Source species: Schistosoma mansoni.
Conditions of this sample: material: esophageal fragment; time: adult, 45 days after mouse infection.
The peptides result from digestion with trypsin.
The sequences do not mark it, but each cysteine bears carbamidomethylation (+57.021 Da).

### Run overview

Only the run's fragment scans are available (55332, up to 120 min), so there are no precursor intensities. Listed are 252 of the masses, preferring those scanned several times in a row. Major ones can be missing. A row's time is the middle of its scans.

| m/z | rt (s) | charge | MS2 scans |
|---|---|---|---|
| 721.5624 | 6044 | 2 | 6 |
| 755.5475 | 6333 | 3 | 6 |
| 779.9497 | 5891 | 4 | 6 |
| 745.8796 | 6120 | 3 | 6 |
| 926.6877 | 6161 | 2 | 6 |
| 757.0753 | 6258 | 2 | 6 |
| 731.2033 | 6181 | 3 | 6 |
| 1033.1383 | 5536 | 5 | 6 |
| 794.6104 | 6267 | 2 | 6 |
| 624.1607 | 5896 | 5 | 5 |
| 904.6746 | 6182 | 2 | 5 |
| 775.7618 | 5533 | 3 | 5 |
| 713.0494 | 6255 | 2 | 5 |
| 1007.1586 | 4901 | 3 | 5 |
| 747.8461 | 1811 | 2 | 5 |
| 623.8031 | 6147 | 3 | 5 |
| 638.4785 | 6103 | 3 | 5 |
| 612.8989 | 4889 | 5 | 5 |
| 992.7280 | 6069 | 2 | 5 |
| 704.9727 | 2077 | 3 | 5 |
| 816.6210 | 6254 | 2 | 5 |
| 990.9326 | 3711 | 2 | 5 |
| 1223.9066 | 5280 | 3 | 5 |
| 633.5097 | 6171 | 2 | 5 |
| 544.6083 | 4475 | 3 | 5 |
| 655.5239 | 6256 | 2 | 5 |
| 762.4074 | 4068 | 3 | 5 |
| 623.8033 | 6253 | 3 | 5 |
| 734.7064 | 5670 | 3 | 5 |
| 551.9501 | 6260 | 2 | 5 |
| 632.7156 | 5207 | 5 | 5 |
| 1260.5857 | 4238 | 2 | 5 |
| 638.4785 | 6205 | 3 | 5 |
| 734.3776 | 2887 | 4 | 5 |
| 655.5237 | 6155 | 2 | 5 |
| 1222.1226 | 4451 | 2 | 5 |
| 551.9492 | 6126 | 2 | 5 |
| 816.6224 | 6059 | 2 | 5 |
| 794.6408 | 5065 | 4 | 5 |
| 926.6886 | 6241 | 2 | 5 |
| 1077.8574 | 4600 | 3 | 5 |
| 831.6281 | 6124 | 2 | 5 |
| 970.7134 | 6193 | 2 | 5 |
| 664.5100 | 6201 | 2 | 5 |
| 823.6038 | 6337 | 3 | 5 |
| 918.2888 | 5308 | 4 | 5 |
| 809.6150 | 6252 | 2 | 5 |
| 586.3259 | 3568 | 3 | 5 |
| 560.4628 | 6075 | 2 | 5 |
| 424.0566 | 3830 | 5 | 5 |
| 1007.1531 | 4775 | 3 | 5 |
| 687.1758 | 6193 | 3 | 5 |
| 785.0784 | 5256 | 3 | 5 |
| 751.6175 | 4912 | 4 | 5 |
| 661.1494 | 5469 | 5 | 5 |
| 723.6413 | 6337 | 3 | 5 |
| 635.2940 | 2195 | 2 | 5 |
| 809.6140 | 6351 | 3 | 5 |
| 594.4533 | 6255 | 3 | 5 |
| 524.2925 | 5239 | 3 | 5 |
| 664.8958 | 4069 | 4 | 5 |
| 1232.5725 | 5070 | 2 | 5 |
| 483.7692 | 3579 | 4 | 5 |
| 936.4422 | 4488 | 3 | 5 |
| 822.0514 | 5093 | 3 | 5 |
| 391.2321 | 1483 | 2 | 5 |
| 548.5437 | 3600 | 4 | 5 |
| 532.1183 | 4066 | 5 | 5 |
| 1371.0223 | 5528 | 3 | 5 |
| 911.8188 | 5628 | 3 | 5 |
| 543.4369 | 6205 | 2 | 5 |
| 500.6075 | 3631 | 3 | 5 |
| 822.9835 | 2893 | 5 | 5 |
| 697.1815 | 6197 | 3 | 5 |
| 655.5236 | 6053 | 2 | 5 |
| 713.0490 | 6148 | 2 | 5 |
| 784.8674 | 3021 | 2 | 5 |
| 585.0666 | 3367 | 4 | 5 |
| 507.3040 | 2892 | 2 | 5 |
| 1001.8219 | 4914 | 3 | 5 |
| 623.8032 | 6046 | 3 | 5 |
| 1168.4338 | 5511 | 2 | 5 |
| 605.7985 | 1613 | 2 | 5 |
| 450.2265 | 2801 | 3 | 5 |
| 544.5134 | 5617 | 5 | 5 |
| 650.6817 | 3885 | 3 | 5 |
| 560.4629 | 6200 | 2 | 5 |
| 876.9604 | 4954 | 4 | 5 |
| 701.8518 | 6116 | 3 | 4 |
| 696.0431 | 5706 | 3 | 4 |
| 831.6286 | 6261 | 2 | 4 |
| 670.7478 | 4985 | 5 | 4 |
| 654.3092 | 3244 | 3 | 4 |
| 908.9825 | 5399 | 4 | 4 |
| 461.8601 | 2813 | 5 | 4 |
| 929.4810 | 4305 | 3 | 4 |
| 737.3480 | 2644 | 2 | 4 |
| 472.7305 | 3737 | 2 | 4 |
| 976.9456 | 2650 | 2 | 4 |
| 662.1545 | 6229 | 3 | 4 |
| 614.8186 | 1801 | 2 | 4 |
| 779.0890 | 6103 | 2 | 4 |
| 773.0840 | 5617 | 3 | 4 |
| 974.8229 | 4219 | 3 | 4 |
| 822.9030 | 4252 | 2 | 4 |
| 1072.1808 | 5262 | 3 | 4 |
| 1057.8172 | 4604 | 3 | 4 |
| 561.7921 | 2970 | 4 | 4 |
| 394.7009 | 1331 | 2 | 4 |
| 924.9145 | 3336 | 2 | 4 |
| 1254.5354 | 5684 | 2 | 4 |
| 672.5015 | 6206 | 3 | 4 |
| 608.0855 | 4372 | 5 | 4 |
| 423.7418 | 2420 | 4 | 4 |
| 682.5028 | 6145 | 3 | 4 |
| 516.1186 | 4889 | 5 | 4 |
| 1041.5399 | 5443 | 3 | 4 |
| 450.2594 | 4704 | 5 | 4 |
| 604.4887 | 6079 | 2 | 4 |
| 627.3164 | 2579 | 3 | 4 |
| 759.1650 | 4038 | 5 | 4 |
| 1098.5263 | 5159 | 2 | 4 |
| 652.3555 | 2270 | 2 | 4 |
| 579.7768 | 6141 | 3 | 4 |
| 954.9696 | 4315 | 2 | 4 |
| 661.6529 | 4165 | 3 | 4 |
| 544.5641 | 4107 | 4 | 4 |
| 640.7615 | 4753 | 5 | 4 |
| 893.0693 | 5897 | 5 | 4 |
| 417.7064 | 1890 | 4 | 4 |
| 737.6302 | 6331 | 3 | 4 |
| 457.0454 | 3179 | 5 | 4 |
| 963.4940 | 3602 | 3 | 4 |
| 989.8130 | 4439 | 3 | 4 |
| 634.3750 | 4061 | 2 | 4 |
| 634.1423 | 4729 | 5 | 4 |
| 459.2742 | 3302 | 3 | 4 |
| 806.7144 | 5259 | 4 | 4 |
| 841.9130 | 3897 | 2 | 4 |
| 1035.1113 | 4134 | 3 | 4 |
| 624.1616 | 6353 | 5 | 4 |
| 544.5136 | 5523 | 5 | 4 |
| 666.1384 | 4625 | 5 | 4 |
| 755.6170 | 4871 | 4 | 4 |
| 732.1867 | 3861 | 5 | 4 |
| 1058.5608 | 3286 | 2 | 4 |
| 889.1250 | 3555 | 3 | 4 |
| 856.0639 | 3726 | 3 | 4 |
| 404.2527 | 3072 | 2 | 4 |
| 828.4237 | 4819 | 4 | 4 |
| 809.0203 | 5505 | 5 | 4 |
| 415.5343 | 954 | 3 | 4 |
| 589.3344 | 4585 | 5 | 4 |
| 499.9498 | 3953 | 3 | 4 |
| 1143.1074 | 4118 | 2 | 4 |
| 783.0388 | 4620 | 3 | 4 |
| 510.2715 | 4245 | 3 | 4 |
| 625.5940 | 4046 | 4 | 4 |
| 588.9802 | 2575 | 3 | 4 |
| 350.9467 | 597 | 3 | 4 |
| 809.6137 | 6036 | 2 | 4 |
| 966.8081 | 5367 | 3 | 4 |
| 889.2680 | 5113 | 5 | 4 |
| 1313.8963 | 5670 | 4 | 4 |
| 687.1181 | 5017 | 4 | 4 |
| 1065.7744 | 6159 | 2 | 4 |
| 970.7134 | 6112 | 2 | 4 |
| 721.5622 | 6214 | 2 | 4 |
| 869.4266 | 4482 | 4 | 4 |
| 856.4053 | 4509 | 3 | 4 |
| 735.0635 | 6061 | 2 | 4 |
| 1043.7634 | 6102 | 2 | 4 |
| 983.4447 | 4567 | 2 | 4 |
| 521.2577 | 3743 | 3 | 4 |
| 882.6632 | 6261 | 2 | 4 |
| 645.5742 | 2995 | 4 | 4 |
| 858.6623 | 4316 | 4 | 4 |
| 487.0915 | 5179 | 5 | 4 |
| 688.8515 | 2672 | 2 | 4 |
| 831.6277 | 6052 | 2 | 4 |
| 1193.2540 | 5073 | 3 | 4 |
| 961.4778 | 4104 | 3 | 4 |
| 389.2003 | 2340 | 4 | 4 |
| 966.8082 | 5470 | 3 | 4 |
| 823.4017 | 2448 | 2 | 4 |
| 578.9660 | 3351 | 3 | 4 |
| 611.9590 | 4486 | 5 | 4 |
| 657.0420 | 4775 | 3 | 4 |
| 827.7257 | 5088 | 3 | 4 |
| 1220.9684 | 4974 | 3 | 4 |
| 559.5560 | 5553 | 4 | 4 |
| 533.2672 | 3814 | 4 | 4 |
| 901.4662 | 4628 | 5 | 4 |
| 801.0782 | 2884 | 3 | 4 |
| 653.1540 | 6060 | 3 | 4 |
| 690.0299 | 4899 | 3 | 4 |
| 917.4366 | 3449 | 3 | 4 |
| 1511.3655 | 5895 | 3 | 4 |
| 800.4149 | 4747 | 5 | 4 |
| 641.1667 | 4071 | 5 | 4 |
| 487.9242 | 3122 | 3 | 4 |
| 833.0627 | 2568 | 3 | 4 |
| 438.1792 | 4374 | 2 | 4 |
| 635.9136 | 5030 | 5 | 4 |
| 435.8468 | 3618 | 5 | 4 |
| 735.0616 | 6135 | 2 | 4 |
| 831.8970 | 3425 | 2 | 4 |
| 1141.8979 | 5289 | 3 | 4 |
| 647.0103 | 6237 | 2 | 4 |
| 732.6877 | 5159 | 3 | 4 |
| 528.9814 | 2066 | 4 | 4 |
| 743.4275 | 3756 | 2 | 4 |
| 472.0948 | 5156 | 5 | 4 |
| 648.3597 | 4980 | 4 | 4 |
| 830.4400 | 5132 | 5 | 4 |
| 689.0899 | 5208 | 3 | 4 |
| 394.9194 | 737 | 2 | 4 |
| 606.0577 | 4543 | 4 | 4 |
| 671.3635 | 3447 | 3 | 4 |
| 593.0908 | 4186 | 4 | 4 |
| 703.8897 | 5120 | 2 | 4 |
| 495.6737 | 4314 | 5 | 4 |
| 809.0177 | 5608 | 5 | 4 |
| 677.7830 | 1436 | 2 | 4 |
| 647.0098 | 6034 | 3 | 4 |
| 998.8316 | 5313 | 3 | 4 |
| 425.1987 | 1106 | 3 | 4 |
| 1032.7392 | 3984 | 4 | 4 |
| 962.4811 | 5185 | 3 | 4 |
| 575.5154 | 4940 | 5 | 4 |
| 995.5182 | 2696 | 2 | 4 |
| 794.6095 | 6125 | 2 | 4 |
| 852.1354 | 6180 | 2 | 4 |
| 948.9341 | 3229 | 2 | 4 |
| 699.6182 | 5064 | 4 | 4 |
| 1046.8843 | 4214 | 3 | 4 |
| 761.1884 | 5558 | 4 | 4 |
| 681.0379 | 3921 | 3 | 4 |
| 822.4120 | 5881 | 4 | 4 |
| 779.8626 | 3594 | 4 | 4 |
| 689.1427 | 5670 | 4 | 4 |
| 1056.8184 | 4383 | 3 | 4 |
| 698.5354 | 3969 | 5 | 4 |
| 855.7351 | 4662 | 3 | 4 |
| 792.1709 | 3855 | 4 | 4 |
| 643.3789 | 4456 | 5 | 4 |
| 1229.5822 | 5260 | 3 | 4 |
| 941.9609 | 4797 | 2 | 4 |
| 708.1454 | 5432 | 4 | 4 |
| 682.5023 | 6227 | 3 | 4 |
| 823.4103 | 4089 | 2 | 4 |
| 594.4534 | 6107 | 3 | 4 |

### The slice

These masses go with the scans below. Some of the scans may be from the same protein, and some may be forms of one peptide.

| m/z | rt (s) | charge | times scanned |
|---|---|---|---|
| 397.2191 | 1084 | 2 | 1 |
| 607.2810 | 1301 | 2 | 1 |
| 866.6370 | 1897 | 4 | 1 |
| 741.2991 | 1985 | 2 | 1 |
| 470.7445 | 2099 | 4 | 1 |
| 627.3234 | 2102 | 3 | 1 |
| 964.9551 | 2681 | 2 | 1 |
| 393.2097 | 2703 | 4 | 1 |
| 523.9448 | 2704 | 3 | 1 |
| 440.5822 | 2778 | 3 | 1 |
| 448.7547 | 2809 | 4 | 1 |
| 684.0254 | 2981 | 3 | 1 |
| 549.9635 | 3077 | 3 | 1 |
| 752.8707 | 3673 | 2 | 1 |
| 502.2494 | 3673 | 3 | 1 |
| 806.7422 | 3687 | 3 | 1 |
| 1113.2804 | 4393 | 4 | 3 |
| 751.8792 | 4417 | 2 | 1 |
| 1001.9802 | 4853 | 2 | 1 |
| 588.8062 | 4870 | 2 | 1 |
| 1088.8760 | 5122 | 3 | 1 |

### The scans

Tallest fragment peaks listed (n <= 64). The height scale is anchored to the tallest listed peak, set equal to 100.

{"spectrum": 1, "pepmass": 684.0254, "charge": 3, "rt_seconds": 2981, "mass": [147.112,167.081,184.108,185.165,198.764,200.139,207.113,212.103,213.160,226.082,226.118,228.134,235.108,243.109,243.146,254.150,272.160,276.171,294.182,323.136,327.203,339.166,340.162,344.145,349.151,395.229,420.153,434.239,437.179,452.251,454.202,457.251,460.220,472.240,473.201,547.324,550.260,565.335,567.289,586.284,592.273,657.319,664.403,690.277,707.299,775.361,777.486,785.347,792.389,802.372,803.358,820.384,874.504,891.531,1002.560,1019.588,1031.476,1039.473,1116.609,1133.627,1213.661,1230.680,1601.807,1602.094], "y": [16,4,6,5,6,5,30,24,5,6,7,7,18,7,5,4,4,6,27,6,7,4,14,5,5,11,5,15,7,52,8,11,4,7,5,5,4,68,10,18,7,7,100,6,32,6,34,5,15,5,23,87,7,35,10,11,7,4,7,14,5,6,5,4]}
Possible peptides:
* YANKDDLPNQNIVIGTFK (very strong, 99%)
Protein: Heat shock protein 70 (Hsp70)-4, putative (C4QFX9)
Peaks accounted for: 147.112 [y1], 184.108 [int PN-CO], 185.165 [int IV-CO], 200.139 [int NI-CO], 207.113 [a2], 212.103 [int PN], 213.160 [int IV], 228.134 [int NI], 235.108 [b2], 243.109 [int NQ], 243.146 [int NK], 254.150 [int IGT-H2O], 272.160 [int IGT], 276.171 [y2-H2O], 294.182 [y2], 327.203 [int NIV], 340.162 [int PNQ], 344.145 [int DDL], 349.151 [b3], 395.229 [y3], 434.239 [y4-H2O], 452.251 [y4], 454.202 [int PNQN], 460.220 [b4-NH3], 472.240 [int KDDL], 473.201 [int NKDD], 547.324 [y5-H2O], 565.335 [y5], 567.289 [int PNQNI], 592.273 [b5], 664.403 [y6], 690.277 [b6-NH3], 707.299 [b6], 777.486 [y7], 792.389 [a7], 802.372 [b7-H2O], 803.358 [b7-NH3], 820.384 [b7], 874.504 [y8-NH3], 891.531 [y8], 1002.560 [y9-NH3], 1019.588 [y9], 1031.476 [b9], 1116.609 [y10-NH3], 1133.627 [y10], 1213.661 [y11-NH3], 1230.680 [y11]

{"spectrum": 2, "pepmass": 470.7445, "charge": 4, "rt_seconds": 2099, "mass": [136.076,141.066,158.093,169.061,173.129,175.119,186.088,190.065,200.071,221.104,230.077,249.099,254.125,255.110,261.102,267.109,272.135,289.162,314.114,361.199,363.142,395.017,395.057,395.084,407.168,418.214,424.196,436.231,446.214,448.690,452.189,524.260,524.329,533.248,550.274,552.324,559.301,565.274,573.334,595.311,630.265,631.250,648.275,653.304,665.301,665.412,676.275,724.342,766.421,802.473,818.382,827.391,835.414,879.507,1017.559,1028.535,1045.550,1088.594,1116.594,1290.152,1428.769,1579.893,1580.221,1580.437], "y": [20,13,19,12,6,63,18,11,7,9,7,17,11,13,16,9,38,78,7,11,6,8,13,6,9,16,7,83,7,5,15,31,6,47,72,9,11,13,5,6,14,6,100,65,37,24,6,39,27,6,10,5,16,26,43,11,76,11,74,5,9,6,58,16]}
Possible peptides:
* ANEHLNRPLAVDNFNR (very strong, 99%)
Protein: Heat shock protein 70 (Hsp70)-4, putative (C4QFX9)
Peaks accounted for: 158.093 [a2], 169.061 [b2-NH3], 175.119 [y1], 186.088 [b2], 230.077 [int DN], 249.099 [int EH-H2O], 267.109 [int EH], 272.135 [y2-NH3], 289.162 [y2], 418.214 [b7^2+], 424.196 [a4], 436.231 [y3], 452.189 [b4], 533.248 [y4-NH3], 550.274 [y4], 565.274 [b5], 648.275 [y5-NH3], 665.301 [y5], 835.414 [b7], 1017.559 [a9], 1028.535 [b9-NH3], 1045.550 [b9], 1088.594 [a10], 1116.594 [b10], 1428.769 [y12]

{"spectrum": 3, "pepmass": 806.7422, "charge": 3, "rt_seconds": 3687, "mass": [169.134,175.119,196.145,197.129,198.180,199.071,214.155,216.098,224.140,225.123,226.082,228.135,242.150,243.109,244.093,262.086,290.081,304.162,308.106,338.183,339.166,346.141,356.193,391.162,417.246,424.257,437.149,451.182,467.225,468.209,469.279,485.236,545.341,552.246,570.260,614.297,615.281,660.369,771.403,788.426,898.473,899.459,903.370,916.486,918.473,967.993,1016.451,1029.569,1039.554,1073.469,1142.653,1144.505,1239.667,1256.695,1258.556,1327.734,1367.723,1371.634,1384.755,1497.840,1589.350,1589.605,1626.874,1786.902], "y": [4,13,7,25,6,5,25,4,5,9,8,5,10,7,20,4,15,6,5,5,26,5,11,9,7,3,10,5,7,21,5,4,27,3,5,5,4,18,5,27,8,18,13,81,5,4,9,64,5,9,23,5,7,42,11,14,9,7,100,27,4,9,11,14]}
Possible peptides:
* QLNEFCEIGANLIQQDKLER (very strong, 99%)
Protein: Heat shock protein 70 (Hsp70)-4, putative (C4QFX9)
Peaks accounted for: 175.119 [y1], 214.155 [a2], 216.098 [int NE-CO], 224.140 [b2-H2O], 225.123 [b2-NH3], 226.082 [int NE-H2O], 228.135 [int LN], 242.150 [b2], 243.109 [int GAN], 244.093 [int NE], 262.086 [int CE-CO], 290.081 [int CE], 304.162 [y2], 308.106 [int FC], 338.183 [b3-H2O], 339.166 [b3-NH3], 356.193 [b3], 391.162 [int NEF], 417.246 [y3], 437.149 [int EFC], 467.225 [b4-H2O], 468.209 [b4-NH3], 469.279 [int NLIQ], 485.236 [b4], 545.341 [y4], 614.297 [b5-H2O], 615.281 [b5-NH3], 660.369 [y5], 771.403 [y6-NH3], 788.426 [y6], 898.473 [y7-H2O], 899.459 [y7-NH3], 903.370 [b7-H2O], 916.486 [y7], 1016.451 [b8-H2O], 1029.569 [y8], 1073.469 [b9-H2O], 1142.653 [y9], 1144.505 [b10-H2O], 1239.667 [y10-NH3], 1256.695 [y10], 1258.556 [b11-H2O], 1327.734 [y11], 1367.723 [y12-NH3], 1371.634 [b12-H2O], 1384.755 [y12], 1497.840 [y13], 1626.874 [y14], 1786.902 [y15]

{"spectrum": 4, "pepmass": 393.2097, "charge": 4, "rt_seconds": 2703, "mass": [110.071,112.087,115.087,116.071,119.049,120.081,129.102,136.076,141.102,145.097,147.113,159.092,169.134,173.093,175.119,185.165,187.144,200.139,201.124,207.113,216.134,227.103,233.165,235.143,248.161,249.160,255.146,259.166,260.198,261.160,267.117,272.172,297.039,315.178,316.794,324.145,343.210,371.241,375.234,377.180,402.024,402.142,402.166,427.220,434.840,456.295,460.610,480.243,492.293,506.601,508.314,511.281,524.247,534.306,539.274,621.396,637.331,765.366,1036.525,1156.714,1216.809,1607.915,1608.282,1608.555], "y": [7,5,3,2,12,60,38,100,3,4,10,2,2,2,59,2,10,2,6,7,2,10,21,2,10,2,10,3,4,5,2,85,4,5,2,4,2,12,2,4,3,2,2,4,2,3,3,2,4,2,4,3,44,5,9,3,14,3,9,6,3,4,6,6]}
Possible peptides:
* SKWHPEISAYVPR (very strong, 99%)
Protein: a variant or close relative of Putative rac gtpase (G4VMJ9)
Peaks accounted for: 110.071 [imm(H)], 112.087 [imm(R-NH3)], 136.076 [imm(Y)], 159.092 [imm(W)], 175.119 [y1], 201.124 [int IS], 216.134 [b2], 227.103 [int PE], 255.146 [y2-NH3], 272.172 [y2], 324.145 [int WH], 371.241 [y3], 427.220 [int PEIS], 511.281 [a4], 534.306 [y4], 539.274 [b4], 765.366 [b6], 1036.525 [b9]

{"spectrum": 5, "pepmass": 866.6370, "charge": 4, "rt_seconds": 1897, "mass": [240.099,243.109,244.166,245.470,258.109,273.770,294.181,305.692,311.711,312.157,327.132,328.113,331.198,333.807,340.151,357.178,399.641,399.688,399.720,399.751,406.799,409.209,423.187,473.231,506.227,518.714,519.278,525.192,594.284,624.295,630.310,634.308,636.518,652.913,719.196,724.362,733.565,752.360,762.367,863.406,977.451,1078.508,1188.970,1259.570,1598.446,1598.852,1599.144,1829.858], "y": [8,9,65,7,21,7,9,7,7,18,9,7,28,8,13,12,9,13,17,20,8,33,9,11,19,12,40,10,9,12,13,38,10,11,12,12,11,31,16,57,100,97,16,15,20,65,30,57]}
Possible peptides:
* QEVTTASNEDTESQNPPVDTNQTNTQDSTSPK (strong, 90%)
Protein: Heat shock protein 70 (Hsp70)-4, putative (C4QFX9)
Peaks accounted for: 240.099 [b2-H2O], 243.109 [int QN], 244.166 [y2], 258.109 [b2], 294.181 [int PPV], 312.157 [int PVD], 331.198 [y3], 340.151 [b3-NH3], 357.178 [b3], 409.209 [int PPVD], 519.278 [y5], 624.295 [int PPVDTN], 630.310 [b6], 634.308 [y6], 762.367 [y7], 863.406 [y8], 977.451 [y9], 1078.508 [y10], 1829.858 [y17]

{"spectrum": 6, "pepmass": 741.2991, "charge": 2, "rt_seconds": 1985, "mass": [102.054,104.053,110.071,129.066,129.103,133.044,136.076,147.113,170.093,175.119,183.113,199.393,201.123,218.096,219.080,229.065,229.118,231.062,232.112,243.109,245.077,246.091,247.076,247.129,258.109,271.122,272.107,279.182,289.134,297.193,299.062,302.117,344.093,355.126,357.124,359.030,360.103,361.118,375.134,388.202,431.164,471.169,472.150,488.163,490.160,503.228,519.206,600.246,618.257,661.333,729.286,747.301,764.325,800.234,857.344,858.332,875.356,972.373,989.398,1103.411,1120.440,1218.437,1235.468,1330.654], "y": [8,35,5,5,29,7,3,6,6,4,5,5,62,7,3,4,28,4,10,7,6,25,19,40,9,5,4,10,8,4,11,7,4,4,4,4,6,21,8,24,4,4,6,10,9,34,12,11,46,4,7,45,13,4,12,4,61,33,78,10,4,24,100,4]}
Possible peptides:
* KCVDDEQNMDLD (very strong, 99%)
Protein: Heat shock protein 70 (Hsp70)-4, putative (C4QFX9)
Peaks accounted for: 102.054 [imm(E)], 104.053 [imm(M)], 133.044 [imm(C(cam))], 218.096 [int NM-CO], 219.080 [int MD-CO], 229.118 [y2-H2O], 231.062 [int DD], 243.109 [int QN], 245.077 [int DE], 246.091 [int NM], 247.076 [int MD], 247.129 [y2], 258.109 [int EQ], 271.122 [b2-H2O], 272.107 [b2-NH3], 289.134 [b2], 360.103 [int DDE], 361.118 [int NMD], 375.134 [int CVD], 388.202 [b3], 488.163 [int DDEQ], 490.160 [int CVDD], 503.228 [b4], 600.246 [b5-H2O], 618.257 [b5], 729.286 [b6-H2O], 747.301 [b6], 857.344 [b7-H2O], 858.332 [b7-NH3], 875.356 [b7], 972.373 [b8-NH3], 989.398 [b8], 1103.411 [b9-NH3], 1120.440 [b9], 1218.437 [b10-NH3], 1235.468 [b10]

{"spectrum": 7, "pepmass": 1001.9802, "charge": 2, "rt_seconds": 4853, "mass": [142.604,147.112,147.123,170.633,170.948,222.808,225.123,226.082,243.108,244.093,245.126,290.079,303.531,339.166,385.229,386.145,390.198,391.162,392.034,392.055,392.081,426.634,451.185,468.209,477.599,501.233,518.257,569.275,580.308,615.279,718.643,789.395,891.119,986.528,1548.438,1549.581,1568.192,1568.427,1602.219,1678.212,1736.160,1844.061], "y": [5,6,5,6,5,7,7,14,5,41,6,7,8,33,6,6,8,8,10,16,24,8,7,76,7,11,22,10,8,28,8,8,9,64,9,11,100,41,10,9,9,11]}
Possible peptides:
* [Gln->pyro-Glu]-QLNEFCEIGANLIQQDK (very strong, 99%)
Protein: Heat shock protein 70 (Hsp70)-4, putative (C4QFX9)
Peaks accounted for: 147.112 [y1], 225.123 [b2], 243.108 [int GAN], 339.166 [b3], 390.198 [y3], 391.162 [int NEF], 451.185 [b4-NH3], 468.209 [b4], 501.233 [y4-NH3], 518.257 [y4], 615.279 [b5], 986.528 [y9]

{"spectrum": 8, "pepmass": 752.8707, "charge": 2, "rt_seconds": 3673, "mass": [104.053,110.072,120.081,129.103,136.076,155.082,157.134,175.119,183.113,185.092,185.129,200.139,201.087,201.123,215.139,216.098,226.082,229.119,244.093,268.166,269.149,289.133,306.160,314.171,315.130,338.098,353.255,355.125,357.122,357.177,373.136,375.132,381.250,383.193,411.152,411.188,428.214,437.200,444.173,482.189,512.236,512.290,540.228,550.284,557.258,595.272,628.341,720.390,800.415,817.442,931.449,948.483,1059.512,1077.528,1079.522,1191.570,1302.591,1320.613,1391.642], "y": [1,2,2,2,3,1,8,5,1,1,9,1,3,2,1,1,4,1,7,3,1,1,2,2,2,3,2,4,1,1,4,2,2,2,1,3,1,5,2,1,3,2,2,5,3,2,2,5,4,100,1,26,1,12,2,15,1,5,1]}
Possible peptides:
* LAENEMPGLIMMR (very strong, 99%)
Protein: Adenosylhomocysteinase (G4LX03)
Peaks accounted for: 104.053 [imm(M)], 155.082 [int PG], 157.134 [a2], 175.119 [y1], 185.129 [b2], 201.087 [int AE], 216.098 [int EN-CO], 226.082 [int EN-H2O], 244.093 [int EN], 268.166 [int PGL], 289.133 [y2-NH3], 306.160 [y2], 314.171 [b3], 315.130 [int AEN], 355.125 [int ENE-H2O], 357.122 [int NEM-H2O], 373.136 [int ENE], 375.132 [int NEM], 381.250 [int PGLI], 411.188 [b4-NH3], 428.214 [b4], 437.200 [y3], 444.173 [int AENE], 512.290 [int PGLIM], 540.228 [b5-NH3], 550.284 [y4], 557.258 [b5], 720.390 [y6], 800.415 [y7-NH3], 817.442 [y7], 931.449 [y8-NH3], 948.483 [y8], 1059.512 [y9-H2O], 1077.528 [y9], 1191.570 [y10], 1302.591 [y11-H2O], 1320.613 [y11], 1391.642 [y12]

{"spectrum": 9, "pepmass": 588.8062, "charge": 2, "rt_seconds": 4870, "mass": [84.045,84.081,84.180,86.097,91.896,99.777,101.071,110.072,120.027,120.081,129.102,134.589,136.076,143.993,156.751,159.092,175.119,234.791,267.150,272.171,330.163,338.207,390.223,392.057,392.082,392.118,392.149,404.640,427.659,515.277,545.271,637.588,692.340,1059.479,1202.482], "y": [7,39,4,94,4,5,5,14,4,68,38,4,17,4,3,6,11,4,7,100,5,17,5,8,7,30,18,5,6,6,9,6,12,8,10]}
Possible peptides:
* [Gln->pyro-Glu]-QLIFFASDPR (very strong, 99%)
Protein: GCV_T domain-containing protein (A0A3Q0KSV2)
Peaks accounted for: 84.045 [a1], 86.097 [imm(L/I)], 101.071 [imm(Q)], 120.081 [imm(F)], 175.119 [y1], 272.171 [y2], 338.207 [b3], 545.271 [y5], 692.340 [y6]

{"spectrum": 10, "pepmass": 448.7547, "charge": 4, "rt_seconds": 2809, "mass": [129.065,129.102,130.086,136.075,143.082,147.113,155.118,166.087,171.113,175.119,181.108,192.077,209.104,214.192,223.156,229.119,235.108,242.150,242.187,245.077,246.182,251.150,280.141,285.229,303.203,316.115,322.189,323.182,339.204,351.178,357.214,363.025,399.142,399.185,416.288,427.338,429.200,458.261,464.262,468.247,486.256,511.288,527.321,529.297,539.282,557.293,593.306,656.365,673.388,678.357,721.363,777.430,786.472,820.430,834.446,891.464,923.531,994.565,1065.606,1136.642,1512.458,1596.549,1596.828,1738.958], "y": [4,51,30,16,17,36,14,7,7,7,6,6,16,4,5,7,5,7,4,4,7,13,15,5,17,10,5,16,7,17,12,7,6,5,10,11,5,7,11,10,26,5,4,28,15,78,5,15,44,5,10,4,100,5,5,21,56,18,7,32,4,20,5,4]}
Possible peptides:
* KLDEAVAAAHLEQLGVK (very strong, 99%)
Protein: Adenosylhomocysteinase (G4LX03)
Peaks accounted for: 129.102 [y1-H2O], 130.086 [y1-NH3], 143.082 [int AA], 147.113 [y1], 171.113 [int AV], 181.108 [int AH-CO], 209.104 [int AH], 214.192 [a2], 223.156 [int HL-CO], 229.119 [int LD], 242.150 [int QL], 242.187 [b2], 245.077 [int DE], 246.182 [y2], 251.150 [int HL], 280.141 [int AAH], 303.203 [y3], 316.115 [int DEA], 322.189 [int AHL], 339.204 [b3-H2O], 351.178 [int AAAH], 357.214 [b3], 416.288 [y4], 429.200 [int LDEA], 458.261 [a4], 468.247 [b4-H2O], 486.256 [b4], 527.321 [y5-NH3], 529.297 [a5], 539.282 [b5-H2O], 557.293 [b5], 656.365 [b6], 673.388 [y6], 786.472 [y7], 923.531 [y8], 994.565 [y9], 1065.606 [y10], 1136.642 [y11]

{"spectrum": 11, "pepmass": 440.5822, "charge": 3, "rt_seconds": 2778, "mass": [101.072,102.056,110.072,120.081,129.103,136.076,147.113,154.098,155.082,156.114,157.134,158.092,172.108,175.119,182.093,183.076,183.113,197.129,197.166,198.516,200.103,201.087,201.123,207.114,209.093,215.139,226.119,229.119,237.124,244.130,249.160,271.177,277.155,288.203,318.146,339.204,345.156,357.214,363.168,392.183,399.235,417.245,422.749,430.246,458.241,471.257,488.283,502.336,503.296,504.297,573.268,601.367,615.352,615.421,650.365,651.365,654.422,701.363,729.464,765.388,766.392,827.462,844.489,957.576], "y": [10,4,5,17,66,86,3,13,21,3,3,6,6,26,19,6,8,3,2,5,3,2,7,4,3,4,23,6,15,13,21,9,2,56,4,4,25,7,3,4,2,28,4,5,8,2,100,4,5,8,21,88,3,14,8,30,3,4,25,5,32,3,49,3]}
Possible peptides:
* QAYIDKLAELR (very strong, 99%)
Protein: Heat shock protein 70 (Hsp70)-4, putative (C4QFX9)
Peaks accounted for: 101.072 [a1], 102.056 [imm(E)], 136.076 [imm(Y)], 158.092 [y1-NH3], 172.108 [a2], 175.119 [y1], 182.093 [b2-H2O], 183.076 [b2-NH3], 200.103 [b2], 201.087 [int AE], 201.123 [int ID-CO], 229.119 [int ID], 244.130 [int DK], 249.160 [int YI-CO], 271.177 [y2-NH3], 277.155 [int YI], 288.203 [y2], 345.156 [b3-H2O], 357.214 [int IDK], 363.168 [b3], 392.183 [int YID], 399.235 [y3-H2O], 417.245 [y3], 422.749 [y7^2+], 458.241 [b4-H2O], 471.257 [y4-NH3], 488.283 [y4], 573.268 [b5-H2O], 601.367 [y5], 701.363 [b6-H2O], 729.464 [y6], 827.462 [y7-NH3], 844.489 [y7], 957.576 [y8]

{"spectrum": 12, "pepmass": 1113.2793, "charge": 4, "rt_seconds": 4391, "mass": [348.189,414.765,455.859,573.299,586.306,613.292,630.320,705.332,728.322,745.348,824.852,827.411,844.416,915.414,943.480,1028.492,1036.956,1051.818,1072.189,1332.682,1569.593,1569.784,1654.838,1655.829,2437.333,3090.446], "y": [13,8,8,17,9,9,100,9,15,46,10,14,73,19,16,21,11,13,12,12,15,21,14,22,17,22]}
Possible peptides:
* MNTHGIFNISQAQLVEEYEKEVEVSVSEDNSVVDGPQNSK (weak, 60%)
Protein: Heat shock protein 70 (Hsp70)-4, putative (C4QFX9), if the peptide is right
Peaks accounted for: 348.189 [y3], 573.299 [y5], 613.292 [y6-NH3], 630.320 [y6], 728.322 [y7-NH3], 745.348 [y7], 844.416 [y8], 915.414 [b8], 943.480 [y9], 1028.492 [b9], 1654.838 [b15], 1655.829 [b15 iso1]

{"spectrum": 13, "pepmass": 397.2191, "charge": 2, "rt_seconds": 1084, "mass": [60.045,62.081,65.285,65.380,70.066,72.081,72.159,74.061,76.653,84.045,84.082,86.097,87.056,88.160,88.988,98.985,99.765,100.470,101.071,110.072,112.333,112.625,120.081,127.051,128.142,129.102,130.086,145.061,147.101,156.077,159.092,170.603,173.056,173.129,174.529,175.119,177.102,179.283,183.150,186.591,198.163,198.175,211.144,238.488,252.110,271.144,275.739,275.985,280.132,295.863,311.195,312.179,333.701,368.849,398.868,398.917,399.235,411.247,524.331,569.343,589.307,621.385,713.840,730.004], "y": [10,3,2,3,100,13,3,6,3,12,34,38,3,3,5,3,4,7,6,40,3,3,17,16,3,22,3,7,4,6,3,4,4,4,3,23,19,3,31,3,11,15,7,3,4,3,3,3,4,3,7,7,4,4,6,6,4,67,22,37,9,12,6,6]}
Possible peptides:
* GDPIVHR (very strong, 99%)
Protein: Heat shock protein 70 (Hsp70)-4, putative (C4QFX9)
Peaks accounted for: 70.066 [imm(P)], 72.081 [imm(V)], 86.097 [imm(L/I)], 110.072 [imm(H)], 145.061 [a2], 173.056 [b2], 175.119 [y1], 183.150 [int PI-CO], 211.144 [int PI], 311.195 [y5^2+], 312.179 [y2], 411.247 [y3], 524.331 [y4], 621.385 [y5]

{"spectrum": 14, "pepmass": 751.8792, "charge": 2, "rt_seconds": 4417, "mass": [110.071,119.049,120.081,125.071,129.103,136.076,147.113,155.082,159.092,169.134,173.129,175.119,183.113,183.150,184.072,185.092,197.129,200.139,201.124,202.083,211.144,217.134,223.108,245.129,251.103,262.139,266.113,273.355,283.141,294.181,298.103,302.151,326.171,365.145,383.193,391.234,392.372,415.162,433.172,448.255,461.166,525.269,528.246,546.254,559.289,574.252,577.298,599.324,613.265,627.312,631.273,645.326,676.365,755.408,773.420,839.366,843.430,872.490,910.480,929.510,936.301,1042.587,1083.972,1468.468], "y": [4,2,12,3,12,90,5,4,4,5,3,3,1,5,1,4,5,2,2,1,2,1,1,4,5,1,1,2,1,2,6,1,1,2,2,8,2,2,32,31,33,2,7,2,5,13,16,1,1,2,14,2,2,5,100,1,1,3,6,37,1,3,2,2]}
Possible peptides:
* [Gln->pyro-Glu]-QADYLGVPVEGPFK (very strong, 99%)
Protein: Adenosylhomocysteinase (G4LX03)
Peaks accounted for: 120.081 [imm(F)], 129.103 [y1-H2O], 136.076 [imm(Y)], 147.113 [y1], 155.082 [a2], 169.134 [int VP-CO], 197.129 [int VP], 217.134 [int PF-CO], 245.129 [int PF], 294.181 [y2], 298.103 [b3], 302.151 [int GPF], 326.171 [int PVE], 383.193 [int PVEG], 391.234 [y3], 433.172 [a4], 448.255 [y4], 461.166 [b4], 546.254 [a5], 559.289 [y5-H2O], 574.252 [b5], 577.298 [y5], 613.265 [b6-H2O], 627.312 [int PVEGPF], 631.273 [b6], 676.365 [y6], 755.408 [y7-H2O], 773.420 [y7], 872.490 [y8], 929.510 [y9], 1042.587 [y10]

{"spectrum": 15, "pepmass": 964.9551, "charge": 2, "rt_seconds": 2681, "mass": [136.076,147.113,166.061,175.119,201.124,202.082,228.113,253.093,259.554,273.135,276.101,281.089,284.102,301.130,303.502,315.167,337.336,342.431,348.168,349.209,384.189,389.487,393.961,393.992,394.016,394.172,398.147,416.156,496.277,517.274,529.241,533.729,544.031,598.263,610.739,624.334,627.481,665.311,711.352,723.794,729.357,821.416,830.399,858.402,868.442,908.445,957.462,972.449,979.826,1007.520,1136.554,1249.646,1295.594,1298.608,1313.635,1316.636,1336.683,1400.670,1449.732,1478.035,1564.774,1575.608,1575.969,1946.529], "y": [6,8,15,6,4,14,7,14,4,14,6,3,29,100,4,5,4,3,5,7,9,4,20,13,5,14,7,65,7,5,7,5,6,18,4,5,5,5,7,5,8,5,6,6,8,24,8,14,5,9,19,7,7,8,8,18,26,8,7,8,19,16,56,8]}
Possible peptides:
* YHDLSIEVSNM[Oxidation]QFTTK (very strong, 99%)
Protein: Heat shock protein 70 (Hsp70)-4, putative (C4QFX9)
Peaks accounted for: 136.076 [imm(Y)], 147.113 [y1], 273.135 [a2], 301.130 [b2], 349.209 [y3], 398.147 [b3-H2O], 416.156 [b3], 496.277 [y4], 529.241 [b4], 598.263 [b5-H2O], 624.334 [y5], 711.352 [b6-H2O], 729.357 [b6], 821.416 [y7-CH4SO], 830.399 [a7], 858.402 [b7], 908.445 [y8-CH4SO], 957.462 [b8], 972.449 [y8], 1007.520 [y9-CH4SO], 1136.554 [y10-CH4SO], 1249.646 [y11-CH4SO], 1313.635 [y11], 1336.683 [y12-CH4SO], 1400.670 [y12]

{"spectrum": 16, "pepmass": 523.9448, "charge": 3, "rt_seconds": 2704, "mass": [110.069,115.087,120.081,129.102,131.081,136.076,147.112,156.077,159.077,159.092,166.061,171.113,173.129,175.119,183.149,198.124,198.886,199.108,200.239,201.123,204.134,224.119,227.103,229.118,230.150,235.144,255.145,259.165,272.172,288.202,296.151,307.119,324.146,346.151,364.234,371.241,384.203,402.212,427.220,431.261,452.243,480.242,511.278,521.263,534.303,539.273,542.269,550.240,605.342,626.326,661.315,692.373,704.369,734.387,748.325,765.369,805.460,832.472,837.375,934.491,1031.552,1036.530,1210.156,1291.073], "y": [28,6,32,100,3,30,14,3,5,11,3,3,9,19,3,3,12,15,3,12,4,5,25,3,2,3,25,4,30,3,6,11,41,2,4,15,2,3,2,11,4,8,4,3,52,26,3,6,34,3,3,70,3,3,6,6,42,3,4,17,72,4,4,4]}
The same neutral mass as scan 4, at another charge and at about the same time. The peaks in common include that scan's b4, b6, b9, y1, y2, y3 and y4.
Possible peptides:
* SKWHPEISAYVPR (very strong, 99%)
Protein: a variant or close relative of Putative rac gtpase (G4VMJ9)
Peaks accounted for: 110.069 [imm(H)], 131.081 [int SA-CO], 136.076 [imm(Y)], 159.077 [int SA], 159.092 [imm(W)], 173.129 [int IS-CO], 175.119 [y1], 198.124 [b2-H2O], 199.108 [b2-NH3], 201.123 [int IS], 227.103 [int PE], 255.145 [y2-NH3], 272.172 [y2], 296.151 [int WH-CO], 324.146 [int WH], 371.241 [y3], 384.203 [b3-H2O], 402.212 [b3], 427.220 [int PEIS], 452.243 [int KWH], 511.278 [a4], 521.263 [b4-H2O], 534.303 [y4], 539.273 [b4], 550.240 [int WHPE], 605.342 [y5], 661.315 [int PEISAY], 692.373 [y6], 765.369 [b6], 805.460 [y7], 934.491 [y8], 1031.552 [y9], 1036.530 [b9]

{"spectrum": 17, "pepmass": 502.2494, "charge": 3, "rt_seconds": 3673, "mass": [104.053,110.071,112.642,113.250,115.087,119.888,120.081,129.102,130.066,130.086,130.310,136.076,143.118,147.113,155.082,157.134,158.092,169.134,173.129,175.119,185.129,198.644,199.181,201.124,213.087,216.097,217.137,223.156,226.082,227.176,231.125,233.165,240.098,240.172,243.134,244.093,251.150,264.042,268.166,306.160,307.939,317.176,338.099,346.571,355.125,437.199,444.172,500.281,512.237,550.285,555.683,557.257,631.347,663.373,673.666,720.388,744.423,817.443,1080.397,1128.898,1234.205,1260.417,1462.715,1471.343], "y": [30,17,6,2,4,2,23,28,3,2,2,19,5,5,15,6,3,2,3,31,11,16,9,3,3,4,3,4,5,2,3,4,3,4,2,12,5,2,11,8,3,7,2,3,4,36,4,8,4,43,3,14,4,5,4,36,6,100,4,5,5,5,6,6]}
The same neutral mass as scan 8, in a different charge state and at about the same time. Shared peaks include scan 8's b2, b5, y1, y2, y3, y4, y6 and y7.
Possible peptides:
* LAENEMPGLIMMR (very strong, 99%)
Protein: Adenosylhomocysteinase (G4LX03)
Peaks accounted for: 104.053 [imm(M)], 155.082 [int PG], 157.134 [a2], 158.092 [y1-NH3], 175.119 [y1], 185.129 [b2], 199.181 [int LI-CO], 216.097 [int EN-CO], 226.082 [int EN-H2O], 227.176 [int LI], 244.093 [int EN], 268.166 [int PGL], 306.160 [y2], 437.199 [y3], 444.172 [int AENE], 550.285 [y4], 557.257 [b5], 663.373 [y5], 720.388 [y6], 817.443 [y7]

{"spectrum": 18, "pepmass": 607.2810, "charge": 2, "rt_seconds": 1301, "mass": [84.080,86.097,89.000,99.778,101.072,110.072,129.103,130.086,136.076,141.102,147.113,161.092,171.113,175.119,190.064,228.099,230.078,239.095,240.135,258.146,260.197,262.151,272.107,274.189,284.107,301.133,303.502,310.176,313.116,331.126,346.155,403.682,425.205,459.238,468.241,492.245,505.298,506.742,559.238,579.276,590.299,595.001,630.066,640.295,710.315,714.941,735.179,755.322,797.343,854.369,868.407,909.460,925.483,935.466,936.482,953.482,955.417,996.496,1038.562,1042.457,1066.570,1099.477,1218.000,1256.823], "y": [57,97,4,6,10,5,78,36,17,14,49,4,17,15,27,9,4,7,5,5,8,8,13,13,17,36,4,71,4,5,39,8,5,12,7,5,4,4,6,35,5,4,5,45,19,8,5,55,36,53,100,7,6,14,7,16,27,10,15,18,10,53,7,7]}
Possible peptides:
* IGSTGSMSTESR isolated at M+1 (weak, 50%)
* LGSTGSMSTESR isolated at M+1 (weak, 50%)
The I/L forms fit the peaks equally well.
Protein: Phosphodiesterase (PDE4A, A0A3Q0KMA3)
Peaks accounted for, assuming the first: 86.097 [imm(L/I)], 171.113 [b2], 175.119 [y1], 240.135 [b3-H2O], 258.146 [b3], 262.151 [y2], 492.245 [y4], 579.276 [y5], 710.315 [y6], 797.343 [y7], 854.369 [y8], 955.417 [y9], 1042.457 [y10], 1099.477 [y11]

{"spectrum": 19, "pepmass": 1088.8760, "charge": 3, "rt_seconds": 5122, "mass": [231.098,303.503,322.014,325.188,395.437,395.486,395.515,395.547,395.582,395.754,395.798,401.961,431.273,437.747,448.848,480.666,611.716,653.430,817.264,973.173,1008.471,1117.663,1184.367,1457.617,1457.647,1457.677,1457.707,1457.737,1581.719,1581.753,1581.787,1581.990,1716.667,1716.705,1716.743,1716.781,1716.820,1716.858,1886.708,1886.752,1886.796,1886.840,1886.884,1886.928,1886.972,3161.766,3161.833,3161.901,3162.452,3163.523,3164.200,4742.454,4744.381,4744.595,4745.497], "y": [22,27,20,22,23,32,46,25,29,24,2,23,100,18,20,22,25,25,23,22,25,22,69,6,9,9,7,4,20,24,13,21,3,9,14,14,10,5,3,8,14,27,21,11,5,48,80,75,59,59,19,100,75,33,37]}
Possible peptides:
* VLITEADPINALQAVMEGYEVTTMEDGAKR (weak, 60%)
Protein: Adenosylhomocysteinase (G4LX03), if the peptide is right
Peaks accounted for: 431.273 [y4], 1008.471 [y9], 1716.743 [y15], 1886.884 [y17]

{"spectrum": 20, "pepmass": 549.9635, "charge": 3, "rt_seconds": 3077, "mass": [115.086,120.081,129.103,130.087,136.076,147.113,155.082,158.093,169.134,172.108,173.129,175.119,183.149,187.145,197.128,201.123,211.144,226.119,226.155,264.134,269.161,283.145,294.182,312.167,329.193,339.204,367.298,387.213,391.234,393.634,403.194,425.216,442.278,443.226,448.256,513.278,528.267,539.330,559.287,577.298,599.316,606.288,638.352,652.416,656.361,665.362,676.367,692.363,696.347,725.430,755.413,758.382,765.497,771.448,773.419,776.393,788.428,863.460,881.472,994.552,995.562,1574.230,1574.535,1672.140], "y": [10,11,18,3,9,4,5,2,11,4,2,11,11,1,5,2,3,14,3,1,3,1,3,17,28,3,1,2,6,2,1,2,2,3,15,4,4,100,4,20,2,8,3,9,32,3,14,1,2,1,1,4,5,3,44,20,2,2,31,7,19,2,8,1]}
Relative to scan 14, the neutral mass is about 145.12 Da heavier. Recurring here: scan 14's y1, y2, y3, y4, y5, y6 and y7. Shifted by that mass: that scan's b3 to 443.226 (b4 here), b4 to 606.288 (b5 here), b6 to 776.393 (b7 here).
Possible peptides:
* KQADYLGVPVEGPFK (very strong, 99%)
Protein: Adenosylhomocysteinase (G4LX03)
Peaks accounted for: 120.081 [b2-H2O^2+], 129.103 [y1-H2O], 130.087 [y1-NH3], 136.076 [imm(Y)], 147.113 [y1], 294.182 [y2], 387.213 [y7^2+], 391.234 [y3], 425.216 [b4-H2O], 443.226 [b4], 448.256 [y4], 559.287 [y5-H2O], 577.298 [y5], 606.288 [b5], 676.367 [y6], 755.413 [y7-H2O], 758.382 [b7-H2O], 773.419 [y7], 776.393 [b7]
Likely co-fragmented peptide: KPTTIDPQLIPIPGR, 3+, precursor 549.33. Ions: 175.119 [y1], 226.155 [b2], 329.193 [y3], 442.278 [y4], 539.330 [y5], 652.416 [y6], 656.361 [b6], 765.497 [y7], 881.472 [b8], 994.552 [b9]

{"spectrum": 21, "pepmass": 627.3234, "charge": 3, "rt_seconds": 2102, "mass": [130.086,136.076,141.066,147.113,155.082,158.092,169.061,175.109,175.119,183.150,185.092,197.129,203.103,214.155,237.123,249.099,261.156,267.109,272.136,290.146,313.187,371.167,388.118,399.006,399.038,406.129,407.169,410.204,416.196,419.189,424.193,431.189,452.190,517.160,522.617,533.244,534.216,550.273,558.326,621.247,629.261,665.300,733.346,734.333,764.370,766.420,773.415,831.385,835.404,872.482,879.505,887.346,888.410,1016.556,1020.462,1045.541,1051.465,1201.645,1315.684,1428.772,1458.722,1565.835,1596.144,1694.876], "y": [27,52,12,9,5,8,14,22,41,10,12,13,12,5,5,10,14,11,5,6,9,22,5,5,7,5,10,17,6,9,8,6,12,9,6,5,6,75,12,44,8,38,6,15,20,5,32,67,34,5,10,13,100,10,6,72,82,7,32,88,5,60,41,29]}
The same neutral mass as scan 2, in a different charge state and at about the same time. Recurring here: that scan's b4, y1, y4, y5 and y12.
Possible peptides:
* ANEHLNRPLAVDNFNR (very strong, 99%)
Protein: Heat shock protein 70 (Hsp70)-4, putative (C4QFX9)
Peaks accounted for: 158.092 [a2], 169.061 [b2-NH3], 175.119 [y1], 272.136 [y2-NH3], 424.193 [a4], 452.190 [b4], 522.617 [y13^3+], 533.244 [y4-NH3], 550.273 [y4], 665.300 [y5], 764.370 [y6], 1201.645 [y10], 1315.684 [y11], 1428.772 [y12], 1565.835 [y13], 1694.876 [y14]

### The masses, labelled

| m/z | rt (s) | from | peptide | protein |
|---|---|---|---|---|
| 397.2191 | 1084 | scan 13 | GDPIVHR | Heat shock protein 70 (Hsp70)-4, putative (C4QFX9) |
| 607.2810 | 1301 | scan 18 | IGSTGSMSTESR isolated at M+1 (I or L uncertain) | PDE4A |
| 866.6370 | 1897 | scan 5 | QEVTTASNEDTESQNPPVDTNQTNTQDSTSPK | Heat shock protein 70 (Hsp70)-4, putative (C4QFX9) |
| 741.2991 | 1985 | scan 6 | KCVDDEQNMDLD | Heat shock protein 70 (Hsp70)-4, putative (C4QFX9) |
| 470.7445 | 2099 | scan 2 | ANEHLNRPLAVDNFNR | Heat shock protein 70 (Hsp70)-4, putative (C4QFX9) |
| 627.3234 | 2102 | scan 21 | ANEHLNRPLAVDNFNR | Heat shock protein 70 (Hsp70)-4, putative (C4QFX9) |
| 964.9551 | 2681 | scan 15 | YHDLSIEVSNM[Oxidation]QFTTK | Heat shock protein 70 (Hsp70)-4, putative (C4QFX9) |
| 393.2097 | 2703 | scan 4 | SKWHPEISAYVPR | a variant or close relative of Putative rac gtpase (G4VMJ9) |
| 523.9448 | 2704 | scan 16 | SKWHPEISAYVPR | a variant or close relative of Putative rac gtpase (G4VMJ9) |
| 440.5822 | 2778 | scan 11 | QAYIDKLAELR | Heat shock protein 70 (Hsp70)-4, putative (C4QFX9) |
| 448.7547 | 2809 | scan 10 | KLDEAVAAAHLEQLGVK | Adenosylhomocysteinase (G4LX03) |
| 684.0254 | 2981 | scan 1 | YANKDDLPNQNIVIGTFK | Heat shock protein 70 (Hsp70)-4, putative (C4QFX9) |
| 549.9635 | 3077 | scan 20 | KQADYLGVPVEGPFK | Adenosylhomocysteinase (G4LX03) |
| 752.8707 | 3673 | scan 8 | LAENEMPGLIMMR | Adenosylhomocysteinase (G4LX03) |
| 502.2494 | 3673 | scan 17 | LAENEMPGLIMMR | Adenosylhomocysteinase (G4LX03) |
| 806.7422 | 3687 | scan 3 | QLNEFCEIGANLIQQDKLER | Heat shock protein 70 (Hsp70)-4, putative (C4QFX9) |
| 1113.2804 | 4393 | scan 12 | MNTHGIFNISQAQLVEEYEKEVEVSVSEDNSVVDGPQNSK (uncertain) | Heat shock protein 70 (Hsp70)-4, putative (C4QFX9), if the peptide is right |
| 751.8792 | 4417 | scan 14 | [Gln->pyro-Glu]-QADYLGVPVEGPFK | Adenosylhomocysteinase (G4LX03) |
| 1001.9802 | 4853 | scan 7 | [Gln->pyro-Glu]-QLNEFCEIGANLIQQDK | Heat shock protein 70 (Hsp70)-4, putative (C4QFX9) |
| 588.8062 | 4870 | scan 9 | [Gln->pyro-Glu]-QLIFFASDPR | GCV_T domain-containing protein (A0A3Q0KSV2) |
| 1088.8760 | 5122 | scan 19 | VLITEADPINALQAVMEGYEVTTMEDGAKR (uncertain) | Adenosylhomocysteinase (G4LX03), if the peptide is right |

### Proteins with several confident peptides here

- Scans 1, 2, 3, 5, 6, 7, 11, 13, 15 and 21: 9 peptides of Heat shock protein 70 (Hsp70)-4, putative (C4QFX9). These scans cover residues 465-482, 542-573, 586-621, 678-688, 691-713 and 836-847 of its 847 residues. Scan 12 may belong here too.
- Scans 8, 10, 14, 17 and 20: 4 peptides of Adenosylhomocysteinase (G4LX03). These scans cover residues 23-35, 389-405 and 412-426 of its 432 residues. Scan 19 may belong here too.